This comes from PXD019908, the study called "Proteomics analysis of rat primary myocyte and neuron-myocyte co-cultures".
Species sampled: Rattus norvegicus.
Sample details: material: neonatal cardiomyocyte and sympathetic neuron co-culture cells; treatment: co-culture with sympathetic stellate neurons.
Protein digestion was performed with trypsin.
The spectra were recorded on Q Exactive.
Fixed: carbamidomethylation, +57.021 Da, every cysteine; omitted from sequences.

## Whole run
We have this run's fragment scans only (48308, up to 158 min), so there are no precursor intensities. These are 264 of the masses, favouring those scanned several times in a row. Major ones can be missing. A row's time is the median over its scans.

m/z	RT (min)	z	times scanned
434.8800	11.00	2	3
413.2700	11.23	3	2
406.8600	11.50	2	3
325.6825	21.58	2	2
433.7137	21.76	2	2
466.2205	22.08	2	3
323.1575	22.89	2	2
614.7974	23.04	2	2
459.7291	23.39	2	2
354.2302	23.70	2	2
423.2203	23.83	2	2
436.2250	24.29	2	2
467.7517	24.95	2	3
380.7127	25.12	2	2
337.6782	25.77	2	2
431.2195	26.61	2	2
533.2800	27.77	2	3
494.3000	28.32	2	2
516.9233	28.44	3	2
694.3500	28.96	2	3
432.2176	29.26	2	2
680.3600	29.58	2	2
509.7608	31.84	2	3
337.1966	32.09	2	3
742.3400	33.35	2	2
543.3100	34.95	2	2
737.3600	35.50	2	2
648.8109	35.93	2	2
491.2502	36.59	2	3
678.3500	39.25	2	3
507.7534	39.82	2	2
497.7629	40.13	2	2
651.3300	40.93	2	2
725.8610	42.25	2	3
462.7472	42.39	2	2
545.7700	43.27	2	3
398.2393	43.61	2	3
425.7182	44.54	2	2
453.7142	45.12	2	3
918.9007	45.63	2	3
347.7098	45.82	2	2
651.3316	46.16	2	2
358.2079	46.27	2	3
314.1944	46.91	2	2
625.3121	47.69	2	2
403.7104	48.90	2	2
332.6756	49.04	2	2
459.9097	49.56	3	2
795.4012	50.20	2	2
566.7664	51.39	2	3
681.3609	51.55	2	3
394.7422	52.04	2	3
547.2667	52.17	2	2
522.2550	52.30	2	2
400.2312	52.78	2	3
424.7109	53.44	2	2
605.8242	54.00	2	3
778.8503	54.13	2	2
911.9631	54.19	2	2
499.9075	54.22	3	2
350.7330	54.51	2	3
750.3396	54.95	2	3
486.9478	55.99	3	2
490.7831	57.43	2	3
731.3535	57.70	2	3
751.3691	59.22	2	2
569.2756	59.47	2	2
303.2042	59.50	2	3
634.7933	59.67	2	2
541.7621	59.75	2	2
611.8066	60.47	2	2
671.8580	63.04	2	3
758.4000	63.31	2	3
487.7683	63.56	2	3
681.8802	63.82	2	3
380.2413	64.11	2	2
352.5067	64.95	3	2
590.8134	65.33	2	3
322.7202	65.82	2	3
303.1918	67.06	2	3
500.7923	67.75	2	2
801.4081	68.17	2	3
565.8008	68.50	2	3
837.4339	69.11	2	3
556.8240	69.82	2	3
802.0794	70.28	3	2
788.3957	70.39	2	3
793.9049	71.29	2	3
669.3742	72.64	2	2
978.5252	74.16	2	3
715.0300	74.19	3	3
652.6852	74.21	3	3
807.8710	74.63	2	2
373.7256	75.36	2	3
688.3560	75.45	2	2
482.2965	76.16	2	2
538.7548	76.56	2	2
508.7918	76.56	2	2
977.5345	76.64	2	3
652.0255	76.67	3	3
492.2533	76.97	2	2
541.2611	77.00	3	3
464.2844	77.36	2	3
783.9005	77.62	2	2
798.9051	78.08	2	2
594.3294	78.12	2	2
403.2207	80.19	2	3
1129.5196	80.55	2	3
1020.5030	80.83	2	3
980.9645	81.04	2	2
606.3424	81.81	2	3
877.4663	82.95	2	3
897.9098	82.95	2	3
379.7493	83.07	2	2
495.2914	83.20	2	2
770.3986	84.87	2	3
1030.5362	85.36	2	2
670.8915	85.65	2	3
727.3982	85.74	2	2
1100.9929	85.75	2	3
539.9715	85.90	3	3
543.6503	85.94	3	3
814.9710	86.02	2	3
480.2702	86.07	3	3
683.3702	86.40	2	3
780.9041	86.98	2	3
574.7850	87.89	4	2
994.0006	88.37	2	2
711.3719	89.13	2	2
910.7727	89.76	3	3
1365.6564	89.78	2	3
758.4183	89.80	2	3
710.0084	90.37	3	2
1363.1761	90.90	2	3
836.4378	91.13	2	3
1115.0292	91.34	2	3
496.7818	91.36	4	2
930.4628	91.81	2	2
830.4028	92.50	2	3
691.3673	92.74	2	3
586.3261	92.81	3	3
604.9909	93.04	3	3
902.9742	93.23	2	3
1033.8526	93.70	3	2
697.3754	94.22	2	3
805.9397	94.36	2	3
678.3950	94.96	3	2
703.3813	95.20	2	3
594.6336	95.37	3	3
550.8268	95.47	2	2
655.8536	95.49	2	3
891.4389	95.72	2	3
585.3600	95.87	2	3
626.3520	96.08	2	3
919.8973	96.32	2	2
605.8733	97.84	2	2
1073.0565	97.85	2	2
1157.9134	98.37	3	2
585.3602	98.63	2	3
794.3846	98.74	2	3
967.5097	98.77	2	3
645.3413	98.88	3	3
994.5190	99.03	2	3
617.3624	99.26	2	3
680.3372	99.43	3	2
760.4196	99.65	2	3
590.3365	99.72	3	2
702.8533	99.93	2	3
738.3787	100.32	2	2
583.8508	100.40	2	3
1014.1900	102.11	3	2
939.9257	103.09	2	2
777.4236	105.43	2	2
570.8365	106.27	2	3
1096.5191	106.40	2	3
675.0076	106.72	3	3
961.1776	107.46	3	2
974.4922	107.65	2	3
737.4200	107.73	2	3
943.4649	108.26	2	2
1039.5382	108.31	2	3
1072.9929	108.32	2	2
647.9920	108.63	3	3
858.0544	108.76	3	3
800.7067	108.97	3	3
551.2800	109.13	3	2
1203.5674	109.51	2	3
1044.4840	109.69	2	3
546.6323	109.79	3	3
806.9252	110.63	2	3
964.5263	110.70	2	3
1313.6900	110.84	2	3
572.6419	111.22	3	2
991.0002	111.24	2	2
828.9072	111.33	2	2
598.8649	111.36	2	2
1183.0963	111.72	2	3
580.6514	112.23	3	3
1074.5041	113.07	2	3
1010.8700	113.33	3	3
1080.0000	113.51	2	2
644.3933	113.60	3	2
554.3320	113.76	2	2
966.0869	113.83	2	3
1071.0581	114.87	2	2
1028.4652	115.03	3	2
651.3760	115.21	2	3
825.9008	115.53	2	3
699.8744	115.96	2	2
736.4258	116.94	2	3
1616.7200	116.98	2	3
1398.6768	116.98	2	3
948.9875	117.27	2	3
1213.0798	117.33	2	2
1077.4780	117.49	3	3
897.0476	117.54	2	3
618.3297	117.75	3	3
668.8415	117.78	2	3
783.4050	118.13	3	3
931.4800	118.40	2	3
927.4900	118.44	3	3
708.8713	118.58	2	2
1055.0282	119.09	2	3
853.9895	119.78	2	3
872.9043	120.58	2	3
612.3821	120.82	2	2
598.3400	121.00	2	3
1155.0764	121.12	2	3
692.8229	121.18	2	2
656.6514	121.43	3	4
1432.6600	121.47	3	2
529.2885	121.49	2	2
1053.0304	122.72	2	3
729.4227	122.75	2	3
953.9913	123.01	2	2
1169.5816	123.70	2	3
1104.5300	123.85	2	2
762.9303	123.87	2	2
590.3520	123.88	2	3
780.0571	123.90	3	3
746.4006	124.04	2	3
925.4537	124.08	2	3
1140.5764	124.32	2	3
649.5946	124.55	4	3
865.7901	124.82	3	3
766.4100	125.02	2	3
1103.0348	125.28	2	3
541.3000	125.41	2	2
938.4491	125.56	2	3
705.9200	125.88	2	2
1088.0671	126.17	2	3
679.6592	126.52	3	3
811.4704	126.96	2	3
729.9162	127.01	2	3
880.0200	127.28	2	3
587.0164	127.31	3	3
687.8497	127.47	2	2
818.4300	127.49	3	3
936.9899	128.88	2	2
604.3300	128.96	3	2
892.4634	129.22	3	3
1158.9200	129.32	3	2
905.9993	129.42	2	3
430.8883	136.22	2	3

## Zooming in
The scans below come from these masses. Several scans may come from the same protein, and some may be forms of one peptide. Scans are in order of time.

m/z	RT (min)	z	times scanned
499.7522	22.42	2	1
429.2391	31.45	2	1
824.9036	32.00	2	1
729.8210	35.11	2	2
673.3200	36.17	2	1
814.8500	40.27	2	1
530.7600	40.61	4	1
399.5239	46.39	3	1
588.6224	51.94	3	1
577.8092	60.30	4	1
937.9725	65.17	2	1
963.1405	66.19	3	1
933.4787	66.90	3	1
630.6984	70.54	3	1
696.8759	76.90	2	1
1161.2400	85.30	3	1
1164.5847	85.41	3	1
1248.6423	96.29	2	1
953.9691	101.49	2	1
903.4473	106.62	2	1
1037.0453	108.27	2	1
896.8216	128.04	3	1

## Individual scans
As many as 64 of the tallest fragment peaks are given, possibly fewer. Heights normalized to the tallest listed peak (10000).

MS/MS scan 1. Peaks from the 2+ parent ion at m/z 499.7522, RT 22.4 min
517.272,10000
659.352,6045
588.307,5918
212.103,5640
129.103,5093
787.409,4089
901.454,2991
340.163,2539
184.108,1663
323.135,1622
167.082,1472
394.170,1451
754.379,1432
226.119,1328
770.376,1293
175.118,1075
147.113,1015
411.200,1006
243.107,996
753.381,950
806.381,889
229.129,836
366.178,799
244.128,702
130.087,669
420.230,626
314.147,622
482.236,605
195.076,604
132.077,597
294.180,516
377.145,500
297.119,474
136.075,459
Identified fragments: y1 (175.118), a2 (184.108), b2-NH3 (195.076), b2 (212.103), int. NQ (243.107), int. NQA (314.147), b3-NH3 (323.135), b3 (340.163), b4-NH3 (394.170), b4 (411.200), b5 (482.236), y5 (517.272), y6 (588.307), y7 (659.352), y8-NH3 (770.376), y8 (787.409), b9-H2O (806.381), y9 (901.454)
Rank 1: PNQAAPSTGR (0.99)

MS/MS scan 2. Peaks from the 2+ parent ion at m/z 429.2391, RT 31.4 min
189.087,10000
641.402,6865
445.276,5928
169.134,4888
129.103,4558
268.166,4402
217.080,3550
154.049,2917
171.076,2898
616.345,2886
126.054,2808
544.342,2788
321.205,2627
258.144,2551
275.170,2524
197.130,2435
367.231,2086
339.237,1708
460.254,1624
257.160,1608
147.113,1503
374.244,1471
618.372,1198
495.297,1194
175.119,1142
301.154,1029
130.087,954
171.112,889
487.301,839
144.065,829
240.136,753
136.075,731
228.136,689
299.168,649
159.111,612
Identified fragments: y1-H2O (129.103), y1-NH3 (130.087), y1 (147.113), int. PV-CO (169.134), int. VA (171.112), a2 (189.087), int. PV (197.130), b2 (217.080), int. VQ (228.136), y2-H2O (257.160), y2-NH3 (258.144), int. PVA (268.166), y2 (275.170), y6++ (321.205), int. PVAV (367.231), y3 (374.244), y4 (445.276), y5 (544.342), y6 (641.402)
Rank 1: SEPVAVQK (0.99)

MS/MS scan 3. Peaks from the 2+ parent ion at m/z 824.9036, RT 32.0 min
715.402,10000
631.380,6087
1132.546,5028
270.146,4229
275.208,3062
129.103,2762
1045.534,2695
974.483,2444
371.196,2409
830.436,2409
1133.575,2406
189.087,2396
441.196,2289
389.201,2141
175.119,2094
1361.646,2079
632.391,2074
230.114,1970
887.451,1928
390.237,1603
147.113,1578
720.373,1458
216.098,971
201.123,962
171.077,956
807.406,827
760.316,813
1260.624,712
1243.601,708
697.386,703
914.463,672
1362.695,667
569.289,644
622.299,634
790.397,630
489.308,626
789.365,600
Identified fragments: y1-H2O (129.103), y1 (147.113), b2-H2O (171.077), b2 (189.087), int. TV (201.123), int. QS (216.098), int. TQ (230.114), b3-H2O (270.146), y2 (275.208), b4-H2O (371.196), b4 (389.201), y3 (390.237), y4 (489.308), y12-NH3++ (622.299), y6-H2O (697.386), y6 (715.402), y7 (830.436), y8 (887.451), y9 (974.483), y10 (1045.534), y11 (1132.546), y12-NH3 (1243.601), y12 (1260.624), y13 (1361.646)
Rank 1: STVTQSASGDPEVDKK (0.99)

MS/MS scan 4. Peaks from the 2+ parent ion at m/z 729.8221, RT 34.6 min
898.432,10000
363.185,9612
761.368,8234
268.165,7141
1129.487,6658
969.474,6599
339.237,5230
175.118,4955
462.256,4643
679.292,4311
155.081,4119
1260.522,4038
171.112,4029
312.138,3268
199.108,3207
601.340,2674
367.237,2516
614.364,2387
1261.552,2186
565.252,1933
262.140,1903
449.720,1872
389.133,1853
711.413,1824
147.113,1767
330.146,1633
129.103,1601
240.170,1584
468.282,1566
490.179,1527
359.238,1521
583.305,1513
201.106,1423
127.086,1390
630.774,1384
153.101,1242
Identified fragments: a2 (171.112), y1 (175.118), b2 (199.108), b3-H2O (312.138), b3 (330.146), y3 (359.238), int. PMC (389.133), y7++ (449.720), b4 (490.179), y9++ (565.252), y5 (601.340), y10++ (630.774), y11++ (679.292), y6 (761.368), y7 (898.432), y8 (969.474), y9 (1129.487), y10 (1260.522)
Rank 1: TPMCAHCNQAIR (0.99)

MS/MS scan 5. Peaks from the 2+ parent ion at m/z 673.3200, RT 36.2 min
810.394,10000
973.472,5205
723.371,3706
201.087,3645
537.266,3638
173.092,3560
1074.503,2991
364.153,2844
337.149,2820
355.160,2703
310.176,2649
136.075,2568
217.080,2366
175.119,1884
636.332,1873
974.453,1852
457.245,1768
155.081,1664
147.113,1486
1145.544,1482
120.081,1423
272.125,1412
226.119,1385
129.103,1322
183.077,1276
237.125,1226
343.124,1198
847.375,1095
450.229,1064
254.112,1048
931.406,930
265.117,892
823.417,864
Identified fragments: immonium Y (136.075), a2 (173.092), y1 (175.119), b2-H2O (183.077), b2 (201.087), int. TY-CO (237.125), b3-H2O (254.112), int. TY (265.117), b3 (272.125), b4-H2O (355.160), y4 (450.229), y5 (537.266), y6 (636.332), y7 (723.371), y8 (810.394), y9 (973.472), y10 (1074.503), y11 (1145.544)
Rank 1: EAATYSSVSSSTR (0.90)

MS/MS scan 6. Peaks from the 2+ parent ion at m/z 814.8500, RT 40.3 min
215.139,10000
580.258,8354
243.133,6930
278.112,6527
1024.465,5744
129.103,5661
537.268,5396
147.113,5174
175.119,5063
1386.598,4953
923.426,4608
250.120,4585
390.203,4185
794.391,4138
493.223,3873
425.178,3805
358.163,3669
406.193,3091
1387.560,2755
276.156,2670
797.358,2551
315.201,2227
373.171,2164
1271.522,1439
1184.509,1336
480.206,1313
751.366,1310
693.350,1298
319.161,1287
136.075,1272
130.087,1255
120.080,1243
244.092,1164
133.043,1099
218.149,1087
Identified fragments: y1-H2O (129.103), y1-NH3 (130.087), immonium C(cam) (133.043), y1 (147.113), a2 (215.139), b2 (243.133), y3 (319.161), b3 (358.163), y4 (406.193), y5 (493.223), y6 (580.258), y7 (693.350), y8 (794.391), y9 (923.426), y10 (1024.465), y11 (1184.509), y12 (1271.522)
Rank 1: LEDSCTETISSSGDK (0.99)

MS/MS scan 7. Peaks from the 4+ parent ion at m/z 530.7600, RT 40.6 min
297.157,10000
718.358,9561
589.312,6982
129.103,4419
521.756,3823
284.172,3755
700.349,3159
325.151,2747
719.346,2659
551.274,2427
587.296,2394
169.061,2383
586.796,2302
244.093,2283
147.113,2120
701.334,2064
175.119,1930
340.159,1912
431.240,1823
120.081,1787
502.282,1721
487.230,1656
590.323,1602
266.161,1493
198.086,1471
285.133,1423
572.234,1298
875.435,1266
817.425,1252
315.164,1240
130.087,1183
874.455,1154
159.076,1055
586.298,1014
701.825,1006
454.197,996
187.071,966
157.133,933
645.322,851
Identified fragments: -
Rank 1: no peptide assigned

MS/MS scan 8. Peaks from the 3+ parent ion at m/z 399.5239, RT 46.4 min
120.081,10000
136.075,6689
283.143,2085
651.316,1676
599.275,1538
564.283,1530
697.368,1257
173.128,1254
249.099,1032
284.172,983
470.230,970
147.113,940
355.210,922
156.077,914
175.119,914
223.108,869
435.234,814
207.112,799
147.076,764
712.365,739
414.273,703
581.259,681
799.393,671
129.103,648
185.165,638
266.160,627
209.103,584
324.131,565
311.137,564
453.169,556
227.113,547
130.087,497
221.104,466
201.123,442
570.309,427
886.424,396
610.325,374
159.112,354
Identified fragments: immonium F (120.081), y1-H2O (129.103), y1-NH3 (130.087), immonium Y (136.075), y1 (147.113), int. SL-CO (173.128), int. SL (201.123), int. AH (209.103), y2-H2O (266.160), a2 (283.143), y2 (284.172), b2 (311.137), int. DAH (324.131), y3 (355.210), int. EDAH (453.169), y4 (470.230), y5-H2O (581.259), y5 (599.275), y6 (712.365), y7 (799.393), y8 (886.424)
Rank 1: FYSSLEDAHK (0.99)

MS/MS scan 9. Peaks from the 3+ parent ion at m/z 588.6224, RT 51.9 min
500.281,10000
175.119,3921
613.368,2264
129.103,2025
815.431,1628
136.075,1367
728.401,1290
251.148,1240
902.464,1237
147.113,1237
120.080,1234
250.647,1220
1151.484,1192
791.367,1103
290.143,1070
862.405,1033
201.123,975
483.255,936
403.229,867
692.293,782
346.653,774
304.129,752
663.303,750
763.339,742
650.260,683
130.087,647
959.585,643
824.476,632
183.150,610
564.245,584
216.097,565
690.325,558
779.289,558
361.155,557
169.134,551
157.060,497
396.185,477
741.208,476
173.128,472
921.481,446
Identified fragments: a2 (169.134), y1 (175.119), y4++ (250.647), y2 (290.143), b7++ (396.185), y3 (403.229), y4-NH3 (483.255), y4 (500.281), y5 (613.368), b6 (663.303), y6 (728.401), b7 (791.367), y7 (815.431), b8 (862.405), y8 (902.464), b11 (1151.484)
Rank 1: VPEHAEQASSDIPLDR (0.99)

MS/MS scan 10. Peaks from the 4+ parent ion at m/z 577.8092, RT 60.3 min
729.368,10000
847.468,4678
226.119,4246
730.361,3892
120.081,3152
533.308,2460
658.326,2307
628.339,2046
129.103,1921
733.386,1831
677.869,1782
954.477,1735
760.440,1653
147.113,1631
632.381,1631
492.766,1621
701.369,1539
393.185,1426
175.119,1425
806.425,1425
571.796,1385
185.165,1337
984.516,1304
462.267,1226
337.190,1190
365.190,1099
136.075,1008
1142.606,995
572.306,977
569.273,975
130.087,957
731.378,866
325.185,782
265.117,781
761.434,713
Identified fragments: y1 (175.119), int. PQ (226.119), int. PQV (325.185), int. PPAA (337.190), b8++ (365.190), b4 (393.185), y4 (462.267), y9++ (492.766), y5 (533.308), b6-H2O (569.273), y11++ (571.796), y12++ (628.339), y6 (632.381), b7 (658.326), y13++ (677.869), a8 (701.369), b8 (729.368), b15++ (731.378), y14-NH3++ (733.386), y7 (760.440), y8 (847.468), b10 (954.477), y9 (984.516), y11 (1142.606)
Rank 1: TGPHPPAAPQVLSAHSQVATVSR (0.99)

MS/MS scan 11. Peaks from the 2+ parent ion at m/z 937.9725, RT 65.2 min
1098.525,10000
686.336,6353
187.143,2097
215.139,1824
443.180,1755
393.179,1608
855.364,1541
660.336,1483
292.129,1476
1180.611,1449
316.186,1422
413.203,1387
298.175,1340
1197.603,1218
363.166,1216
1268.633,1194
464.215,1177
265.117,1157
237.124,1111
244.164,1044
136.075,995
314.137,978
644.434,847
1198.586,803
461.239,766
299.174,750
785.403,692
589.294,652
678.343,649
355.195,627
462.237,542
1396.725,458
Identified fragments: immonium Y (136.075), a2 (187.143), b2 (215.139), int. TY-CO (237.124), y2 (244.164), int. TY (265.117), int. YQ (292.129), b3-H2O (298.175), int. PSE (314.137), b3 (316.186), y3-H2O (355.195), int. YQA (363.166), int. VPSE (413.203), b4-H2O (461.239), int. YQAV (462.237), int. TYQA (464.215), b6-H2O (660.336), b6 (678.343), y6 (686.336), y7 (785.403), y10 (1098.525), y11 (1197.603), y12 (1268.633)
Rank 1: TITYQAVPSEVPSEEPK (0.99)

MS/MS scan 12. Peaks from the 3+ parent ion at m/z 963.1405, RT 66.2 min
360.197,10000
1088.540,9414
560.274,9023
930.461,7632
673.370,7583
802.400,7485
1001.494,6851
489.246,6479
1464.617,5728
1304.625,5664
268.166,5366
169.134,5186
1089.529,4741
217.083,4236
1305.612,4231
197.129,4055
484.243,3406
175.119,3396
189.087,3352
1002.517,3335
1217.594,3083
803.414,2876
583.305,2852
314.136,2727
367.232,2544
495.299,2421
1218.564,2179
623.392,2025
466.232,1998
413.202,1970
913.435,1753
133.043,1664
Identified fragments: immonium C(cam) (133.043), int. PV-CO (169.134), y1 (175.119), a2 (189.087), int. PV (197.129), b2 (217.083), int. PVA (268.166), b3 (314.136), y3 (360.197), int. PVAV (367.232), b4 (413.202), b5-H2O (466.232), b5 (484.243), y4 (489.246), y5 (560.274), b6 (583.305), y6 (673.370), y7 (802.400), y8-NH3 (913.435), y8 (930.461), y9 (1001.494), y10 (1088.540), y11 (1217.594), y12 (1304.625), y13 (1464.617)
Rank 1: SEPVAVQKPTVTSVCSESAQELAEGQR (0.99)

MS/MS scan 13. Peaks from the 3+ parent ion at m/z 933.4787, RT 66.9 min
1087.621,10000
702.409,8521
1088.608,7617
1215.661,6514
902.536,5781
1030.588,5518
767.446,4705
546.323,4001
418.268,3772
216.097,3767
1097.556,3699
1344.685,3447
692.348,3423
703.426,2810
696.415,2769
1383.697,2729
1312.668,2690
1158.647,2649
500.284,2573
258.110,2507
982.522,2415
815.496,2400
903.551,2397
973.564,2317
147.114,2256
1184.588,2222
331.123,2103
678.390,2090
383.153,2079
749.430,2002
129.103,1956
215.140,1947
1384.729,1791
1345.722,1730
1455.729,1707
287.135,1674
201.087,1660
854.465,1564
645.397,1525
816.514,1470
Identified fragments: y1-H2O (129.103), y1 (147.114), int. AE (201.087), a2 (215.140), int. SQ (216.097), int. AEG (258.110), int. ASQ (287.135), int. SQD (331.123), y4 (418.268), b4 (500.284), y5 (546.323), y6 (645.397), b6-H2O (678.390), b13++ (692.348), b6 (696.415), y7 (702.409), b7-H2O (749.430), b7 (767.446), y8 (815.496), b8 (854.465), y9 (902.536), y10 (973.564), b9 (982.522), y11 (1030.588), y12 (1087.621), b10 (1097.556), y13 (1158.647), b11 (1184.588), y14 (1215.661), b12 (1312.668), b13 (1383.697)
Rank 1: ELTRPVASQDSQAAEGAGGASLGVQSALK (0.99)

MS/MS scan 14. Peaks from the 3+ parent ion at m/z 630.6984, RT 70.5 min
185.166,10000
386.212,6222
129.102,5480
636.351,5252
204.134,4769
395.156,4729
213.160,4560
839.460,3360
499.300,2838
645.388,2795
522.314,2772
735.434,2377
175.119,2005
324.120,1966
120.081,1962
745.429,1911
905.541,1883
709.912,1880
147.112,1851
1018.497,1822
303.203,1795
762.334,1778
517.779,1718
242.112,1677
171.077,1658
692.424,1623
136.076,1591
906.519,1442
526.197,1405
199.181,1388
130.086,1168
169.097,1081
Identified fragments: y1-H2O (129.102), y1-NH3 (130.086), y1 (147.112), a2 (185.166), y2 (204.134), b2 (213.160), y3 (303.203), y13++ (645.388), y14++ (709.912), y15++ (745.429), y17++ (839.460)
Rank 1: VLSTAEGPQLRPLGPAVGK (0.90)

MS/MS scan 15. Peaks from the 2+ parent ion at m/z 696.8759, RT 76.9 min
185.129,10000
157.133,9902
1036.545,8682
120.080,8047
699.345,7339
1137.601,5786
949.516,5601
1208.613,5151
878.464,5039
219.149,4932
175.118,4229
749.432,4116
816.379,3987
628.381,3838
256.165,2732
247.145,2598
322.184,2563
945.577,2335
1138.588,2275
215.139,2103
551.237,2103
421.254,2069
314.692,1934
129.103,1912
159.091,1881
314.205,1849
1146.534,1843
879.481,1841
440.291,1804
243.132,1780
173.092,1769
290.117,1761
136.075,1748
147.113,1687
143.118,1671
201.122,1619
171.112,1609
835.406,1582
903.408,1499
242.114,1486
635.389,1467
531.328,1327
Identified fragments: immonium F (120.080), a2 (157.133), int. AT (173.092), y1 (175.118), b2 (185.129), int. TL (215.139), int. VF-CO (219.149), int. VF (247.145), b3 (256.165), int. TLV (314.205), y2 (322.184), y3 (421.254), y5 (635.389), y6 (749.432), y7 (878.464), y8 (949.516), y9 (1036.545), y10 (1137.601), y11 (1208.613)
Rank 1: ALATSAENTLVFR (0.99)

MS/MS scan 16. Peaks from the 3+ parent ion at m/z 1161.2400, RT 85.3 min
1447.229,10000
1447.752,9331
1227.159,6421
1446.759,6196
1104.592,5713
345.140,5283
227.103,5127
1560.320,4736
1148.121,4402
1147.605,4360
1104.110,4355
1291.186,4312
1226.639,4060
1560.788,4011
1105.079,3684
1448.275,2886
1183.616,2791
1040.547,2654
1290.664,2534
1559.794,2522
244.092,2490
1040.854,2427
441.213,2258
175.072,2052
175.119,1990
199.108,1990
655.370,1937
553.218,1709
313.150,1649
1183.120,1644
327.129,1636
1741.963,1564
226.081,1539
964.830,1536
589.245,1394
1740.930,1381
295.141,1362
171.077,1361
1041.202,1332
Identified fragments: b2 (175.072), y1 (175.119), b3-H2O (244.092), int. PSQ-H2O (295.141), int. PSQ (313.150), b4-H2O (345.140), b6 (589.245), y13++ (655.370), y22++ (1104.110), y23++ (1147.605), y24++ (1183.120), y24++ M+1 (1183.616), y25++ (1226.639), y26++ (1290.664), y29++ (1446.759), y31++ (1559.794)
Rank 1: SSSTPEPSQQSASPLSAAESLESPGSNRPVVAGLR isolated at M+1 (0.85)

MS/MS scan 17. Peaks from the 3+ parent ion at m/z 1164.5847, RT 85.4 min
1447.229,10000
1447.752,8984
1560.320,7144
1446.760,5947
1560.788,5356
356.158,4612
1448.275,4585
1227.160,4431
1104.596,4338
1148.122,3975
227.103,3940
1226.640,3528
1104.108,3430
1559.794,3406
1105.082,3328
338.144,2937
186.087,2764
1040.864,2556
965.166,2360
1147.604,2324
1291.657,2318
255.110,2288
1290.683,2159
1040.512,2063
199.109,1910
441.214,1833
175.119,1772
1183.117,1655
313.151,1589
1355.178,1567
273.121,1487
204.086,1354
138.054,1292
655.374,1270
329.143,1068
Identified fragments: y1 (175.119), b2 (186.087), b3-H2O (255.110), b3 (273.121), int. PSQ (313.151), b4-H2O (356.158), y13++ (655.374), y22++ (1104.108), y23++ (1147.604), y24++ (1183.117), y25++ (1226.640), y26++ (1290.683), y29++ (1446.760), y31++ (1559.794)
Rank 1: ANSTPEPSQQSASPLSAAESLESPGSNRPVVAGLR (0.90)

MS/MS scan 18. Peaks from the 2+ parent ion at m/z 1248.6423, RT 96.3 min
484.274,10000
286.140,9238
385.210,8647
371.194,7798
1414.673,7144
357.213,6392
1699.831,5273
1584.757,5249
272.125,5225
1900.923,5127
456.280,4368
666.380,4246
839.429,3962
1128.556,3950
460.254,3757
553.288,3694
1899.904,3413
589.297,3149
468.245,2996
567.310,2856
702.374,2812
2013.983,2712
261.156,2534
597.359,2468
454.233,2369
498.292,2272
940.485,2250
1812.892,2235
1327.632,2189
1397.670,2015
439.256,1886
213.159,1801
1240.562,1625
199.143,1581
Identified fragments: int. VV (199.143), int. VL (213.159), y2 (261.156), int. GDV (272.125), b3 (286.140), a4 (357.213), int. GDVV (371.194), b4 (385.210), a5 (456.280), y4 (460.254), b5 (484.274), y5 (589.297), b6 (597.359), b7-H2O (666.380), y6 (702.374), y7 (839.429), y8 (940.485), y10 (1128.556), y12 (1327.632), y13-NH3 (1397.670), y13 (1414.673), y15 (1584.757), y16 (1699.831), y17 (1812.892), y18 (1899.904), y18 M+1 (1900.923)
Rank 1: IGDVVLSIDGISAQGMTHLEAQNK (0.99)

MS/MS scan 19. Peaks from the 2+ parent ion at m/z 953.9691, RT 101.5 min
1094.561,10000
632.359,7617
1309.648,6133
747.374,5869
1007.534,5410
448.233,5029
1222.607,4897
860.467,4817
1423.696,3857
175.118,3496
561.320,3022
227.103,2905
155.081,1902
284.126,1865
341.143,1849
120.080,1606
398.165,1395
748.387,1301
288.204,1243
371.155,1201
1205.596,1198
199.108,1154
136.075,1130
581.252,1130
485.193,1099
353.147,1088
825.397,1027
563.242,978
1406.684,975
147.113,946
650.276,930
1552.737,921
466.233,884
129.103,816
Identified fragments: immonium F (120.080), int. GP (155.081), y1 (175.118), int. PE-CO (199.108), int. PE (227.103), int. GPE (284.126), y2 (288.204), int. PEN (341.143), int. SGPE (371.155), int. GPEN (398.165), y3 (448.233), b5-H2O (466.233), y4 (561.320), b6-NH3 (581.252), y5 (632.359), y6 (747.374), y14++ (825.397), y7 (860.467), y8 (1007.534), y9 (1094.561), y10-NH3 (1205.596), y10 (1222.607), y11 (1309.648), y12-NH3 (1406.684), y12 (1423.696), y13 (1552.737)
Rank 1: LSGPENSQSFLDALCIR (0.99)

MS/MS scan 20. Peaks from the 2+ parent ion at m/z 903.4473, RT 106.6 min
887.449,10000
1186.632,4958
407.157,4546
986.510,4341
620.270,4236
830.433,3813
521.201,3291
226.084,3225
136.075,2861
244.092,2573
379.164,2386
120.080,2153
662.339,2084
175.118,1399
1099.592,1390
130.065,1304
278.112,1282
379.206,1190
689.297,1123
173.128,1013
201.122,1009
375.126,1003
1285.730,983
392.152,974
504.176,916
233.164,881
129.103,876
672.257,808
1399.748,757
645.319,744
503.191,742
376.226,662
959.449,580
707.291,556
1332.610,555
Identified fragments: immonium F (120.080), immonium Y (136.075), int. SL-CO (173.128), y1 (175.118), int. SL (201.122), b2-H2O (226.084), b2 (244.092), int. NY (278.112), a3 (379.164), y3 (379.206), int. NYN (392.152), b3 (407.157), b4-H2O (503.191), b4-NH3 (504.176), b4 (521.201), b5 (620.270), y5-NH3 (645.319), y5 (662.339), b6-H2O (689.297), b6 (707.291), y7 (830.433), y8 (887.449), b9-NH3 (959.449), y9 (986.510), y10 (1099.592), y11 (1186.632), y12 (1285.730), y13 (1399.748)
Rank 1: (+42.01)-SNYNVSLVGPAPWGFR (0.99)

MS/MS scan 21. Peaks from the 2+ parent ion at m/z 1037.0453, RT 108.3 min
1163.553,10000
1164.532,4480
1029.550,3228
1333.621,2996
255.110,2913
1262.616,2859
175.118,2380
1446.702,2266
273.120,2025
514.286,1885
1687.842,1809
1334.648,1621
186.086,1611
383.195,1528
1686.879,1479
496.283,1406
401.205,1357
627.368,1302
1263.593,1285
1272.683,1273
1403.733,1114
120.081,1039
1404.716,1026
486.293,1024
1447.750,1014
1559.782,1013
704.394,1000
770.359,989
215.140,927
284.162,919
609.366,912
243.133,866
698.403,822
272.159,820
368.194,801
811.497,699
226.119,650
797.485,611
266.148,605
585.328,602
Identified fragments: y1 (175.118), a2 (215.140), b2 (243.133), int. VPS-H2O (266.148), int. ITG (272.159), y2-NH3 (273.120), int. VPS (284.162), b4-H2O (383.195), b4 (401.205), a5 (486.293), b5-H2O (496.283), b5 (514.286), b6-H2O (609.366), b6 (627.368), y6 (704.394), b8 (811.497), y10 (1163.553), y11 (1262.616), y12 (1333.621), y13 (1446.702), y14 (1559.782)
Rank 1: EITGLLLAVPSCDISLTDR (0.99)

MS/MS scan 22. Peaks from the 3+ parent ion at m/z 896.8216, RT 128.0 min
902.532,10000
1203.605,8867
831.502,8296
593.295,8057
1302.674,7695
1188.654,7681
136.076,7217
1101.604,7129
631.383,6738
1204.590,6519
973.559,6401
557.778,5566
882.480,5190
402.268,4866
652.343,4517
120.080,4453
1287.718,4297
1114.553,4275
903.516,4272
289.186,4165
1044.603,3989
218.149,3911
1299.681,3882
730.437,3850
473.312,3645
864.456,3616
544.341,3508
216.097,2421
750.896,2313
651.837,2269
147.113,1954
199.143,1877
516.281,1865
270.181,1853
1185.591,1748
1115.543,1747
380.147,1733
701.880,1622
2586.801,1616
Identified fragments: immonium F (120.080), immonium Y (136.076), y1 (147.113), int. VV (199.143), int. SGA (216.097), y2 (218.149), int. AVV (270.181), y3 (289.186), y4 (402.268), y5 (473.312), b5 (516.281), y6 (544.341), y7 (631.383), y8 (730.437), y9 (831.502), b9-H2O (864.456), b9 (882.480), y10 (902.532), y11 (973.559), y12 (1044.603), b11-H2O (1114.553), b12-H2O (1185.591), y14 (1188.654), b12 (1203.605), y15 (1287.718), b13 (1302.674)
Rank 1: LPAFSPPATYSAVVVSGAAATVSAALAAK (0.99)

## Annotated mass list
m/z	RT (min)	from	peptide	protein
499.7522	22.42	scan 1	PNQAAPSTGR	Pdlim5
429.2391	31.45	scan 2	SEPVAVQK	Pdlim5
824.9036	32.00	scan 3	STVTQSASGDPEVDKK	Eif2a
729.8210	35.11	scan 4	TPMCAHCNQAIR	Pdlim5
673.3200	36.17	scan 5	EAATYSSVSSSTR	Pdlim5
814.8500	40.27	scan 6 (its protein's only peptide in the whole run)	LEDSCTETISSSGDK	Akap1 (rests on one peptide)
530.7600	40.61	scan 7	not assigned	-
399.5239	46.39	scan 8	FYSSLEDAHK	Pdlim5
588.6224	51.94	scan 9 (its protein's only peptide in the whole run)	VPEHAEQASSDIPLDR	Mrpl58 (rests on one peptide)
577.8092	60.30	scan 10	TGPHPPAAPQVLSAHSQVATVSR	Pdlim5
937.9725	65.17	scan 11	TITYQAVPSEVPSEEPK	Eif2a
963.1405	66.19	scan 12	SEPVAVQKPTVTSVCSESAQELAEGQR	a variant or close relative of Pdlim5
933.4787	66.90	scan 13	ELTRPVASQDSQAAEGAGGASLGVQSALK	Kank2
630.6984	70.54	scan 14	VLSTAEGPQLRPLGPAVGK	Kank2
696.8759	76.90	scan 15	ALATSAENTLVFR	Kank2
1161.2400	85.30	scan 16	SSSTPEPSQQSASPLSAAESLESPGSNRPVVAGLR isolated at M+1	a variant or close relative of Pdlim5
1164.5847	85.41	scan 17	ANSTPEPSQQSASPLSAAESLESPGSNRPVVAGLR	Pdlim5
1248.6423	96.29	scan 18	IGDVVLSIDGISAQGMTHLEAQNK	Pdlim5
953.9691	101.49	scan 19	LSGPENSQSFLDALCIR	Pdlim5
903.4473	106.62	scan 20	(+42.01)-SNYNVSLVGPAPWGFR	Pdlim5
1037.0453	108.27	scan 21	EITGLLLAVPSCDISLTDR	Kank2
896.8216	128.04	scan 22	LPAFSPPATYSAVVVSGAAATVSAALAAK	Pdlim5

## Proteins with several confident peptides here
- Scans 1, 2, 4, 12, 16, 17, 18 and 20: 8 peptides of PDZ and LIM domain protein 5 (Pdlim5, Q62920) or of its close relatives.
- Scans 3 and 11: 2 peptides of Eukaryotic translation initiation factor 2A (Eif2a, A0A8I6GH40). These scans cover residues 472-488 and 564-579 of its 628 residues.
- Scans 5, 8, 10, 19 and 22: 5 peptides of PDZ and LIM domain 5 (Pdlim5, A0A8I6ADM7). These scans cover residues 308-353, 365-393 and 396-412 of its 723 residues.
- Scans 13, 14, 15 and 21: 4 peptides of KN motif and ankyrin repeat domain-containing protein 2 (Kank2, D3ZD05). These scans cover residues 368-380, 453-481, 534-552 and 782-800 of its 847 residues.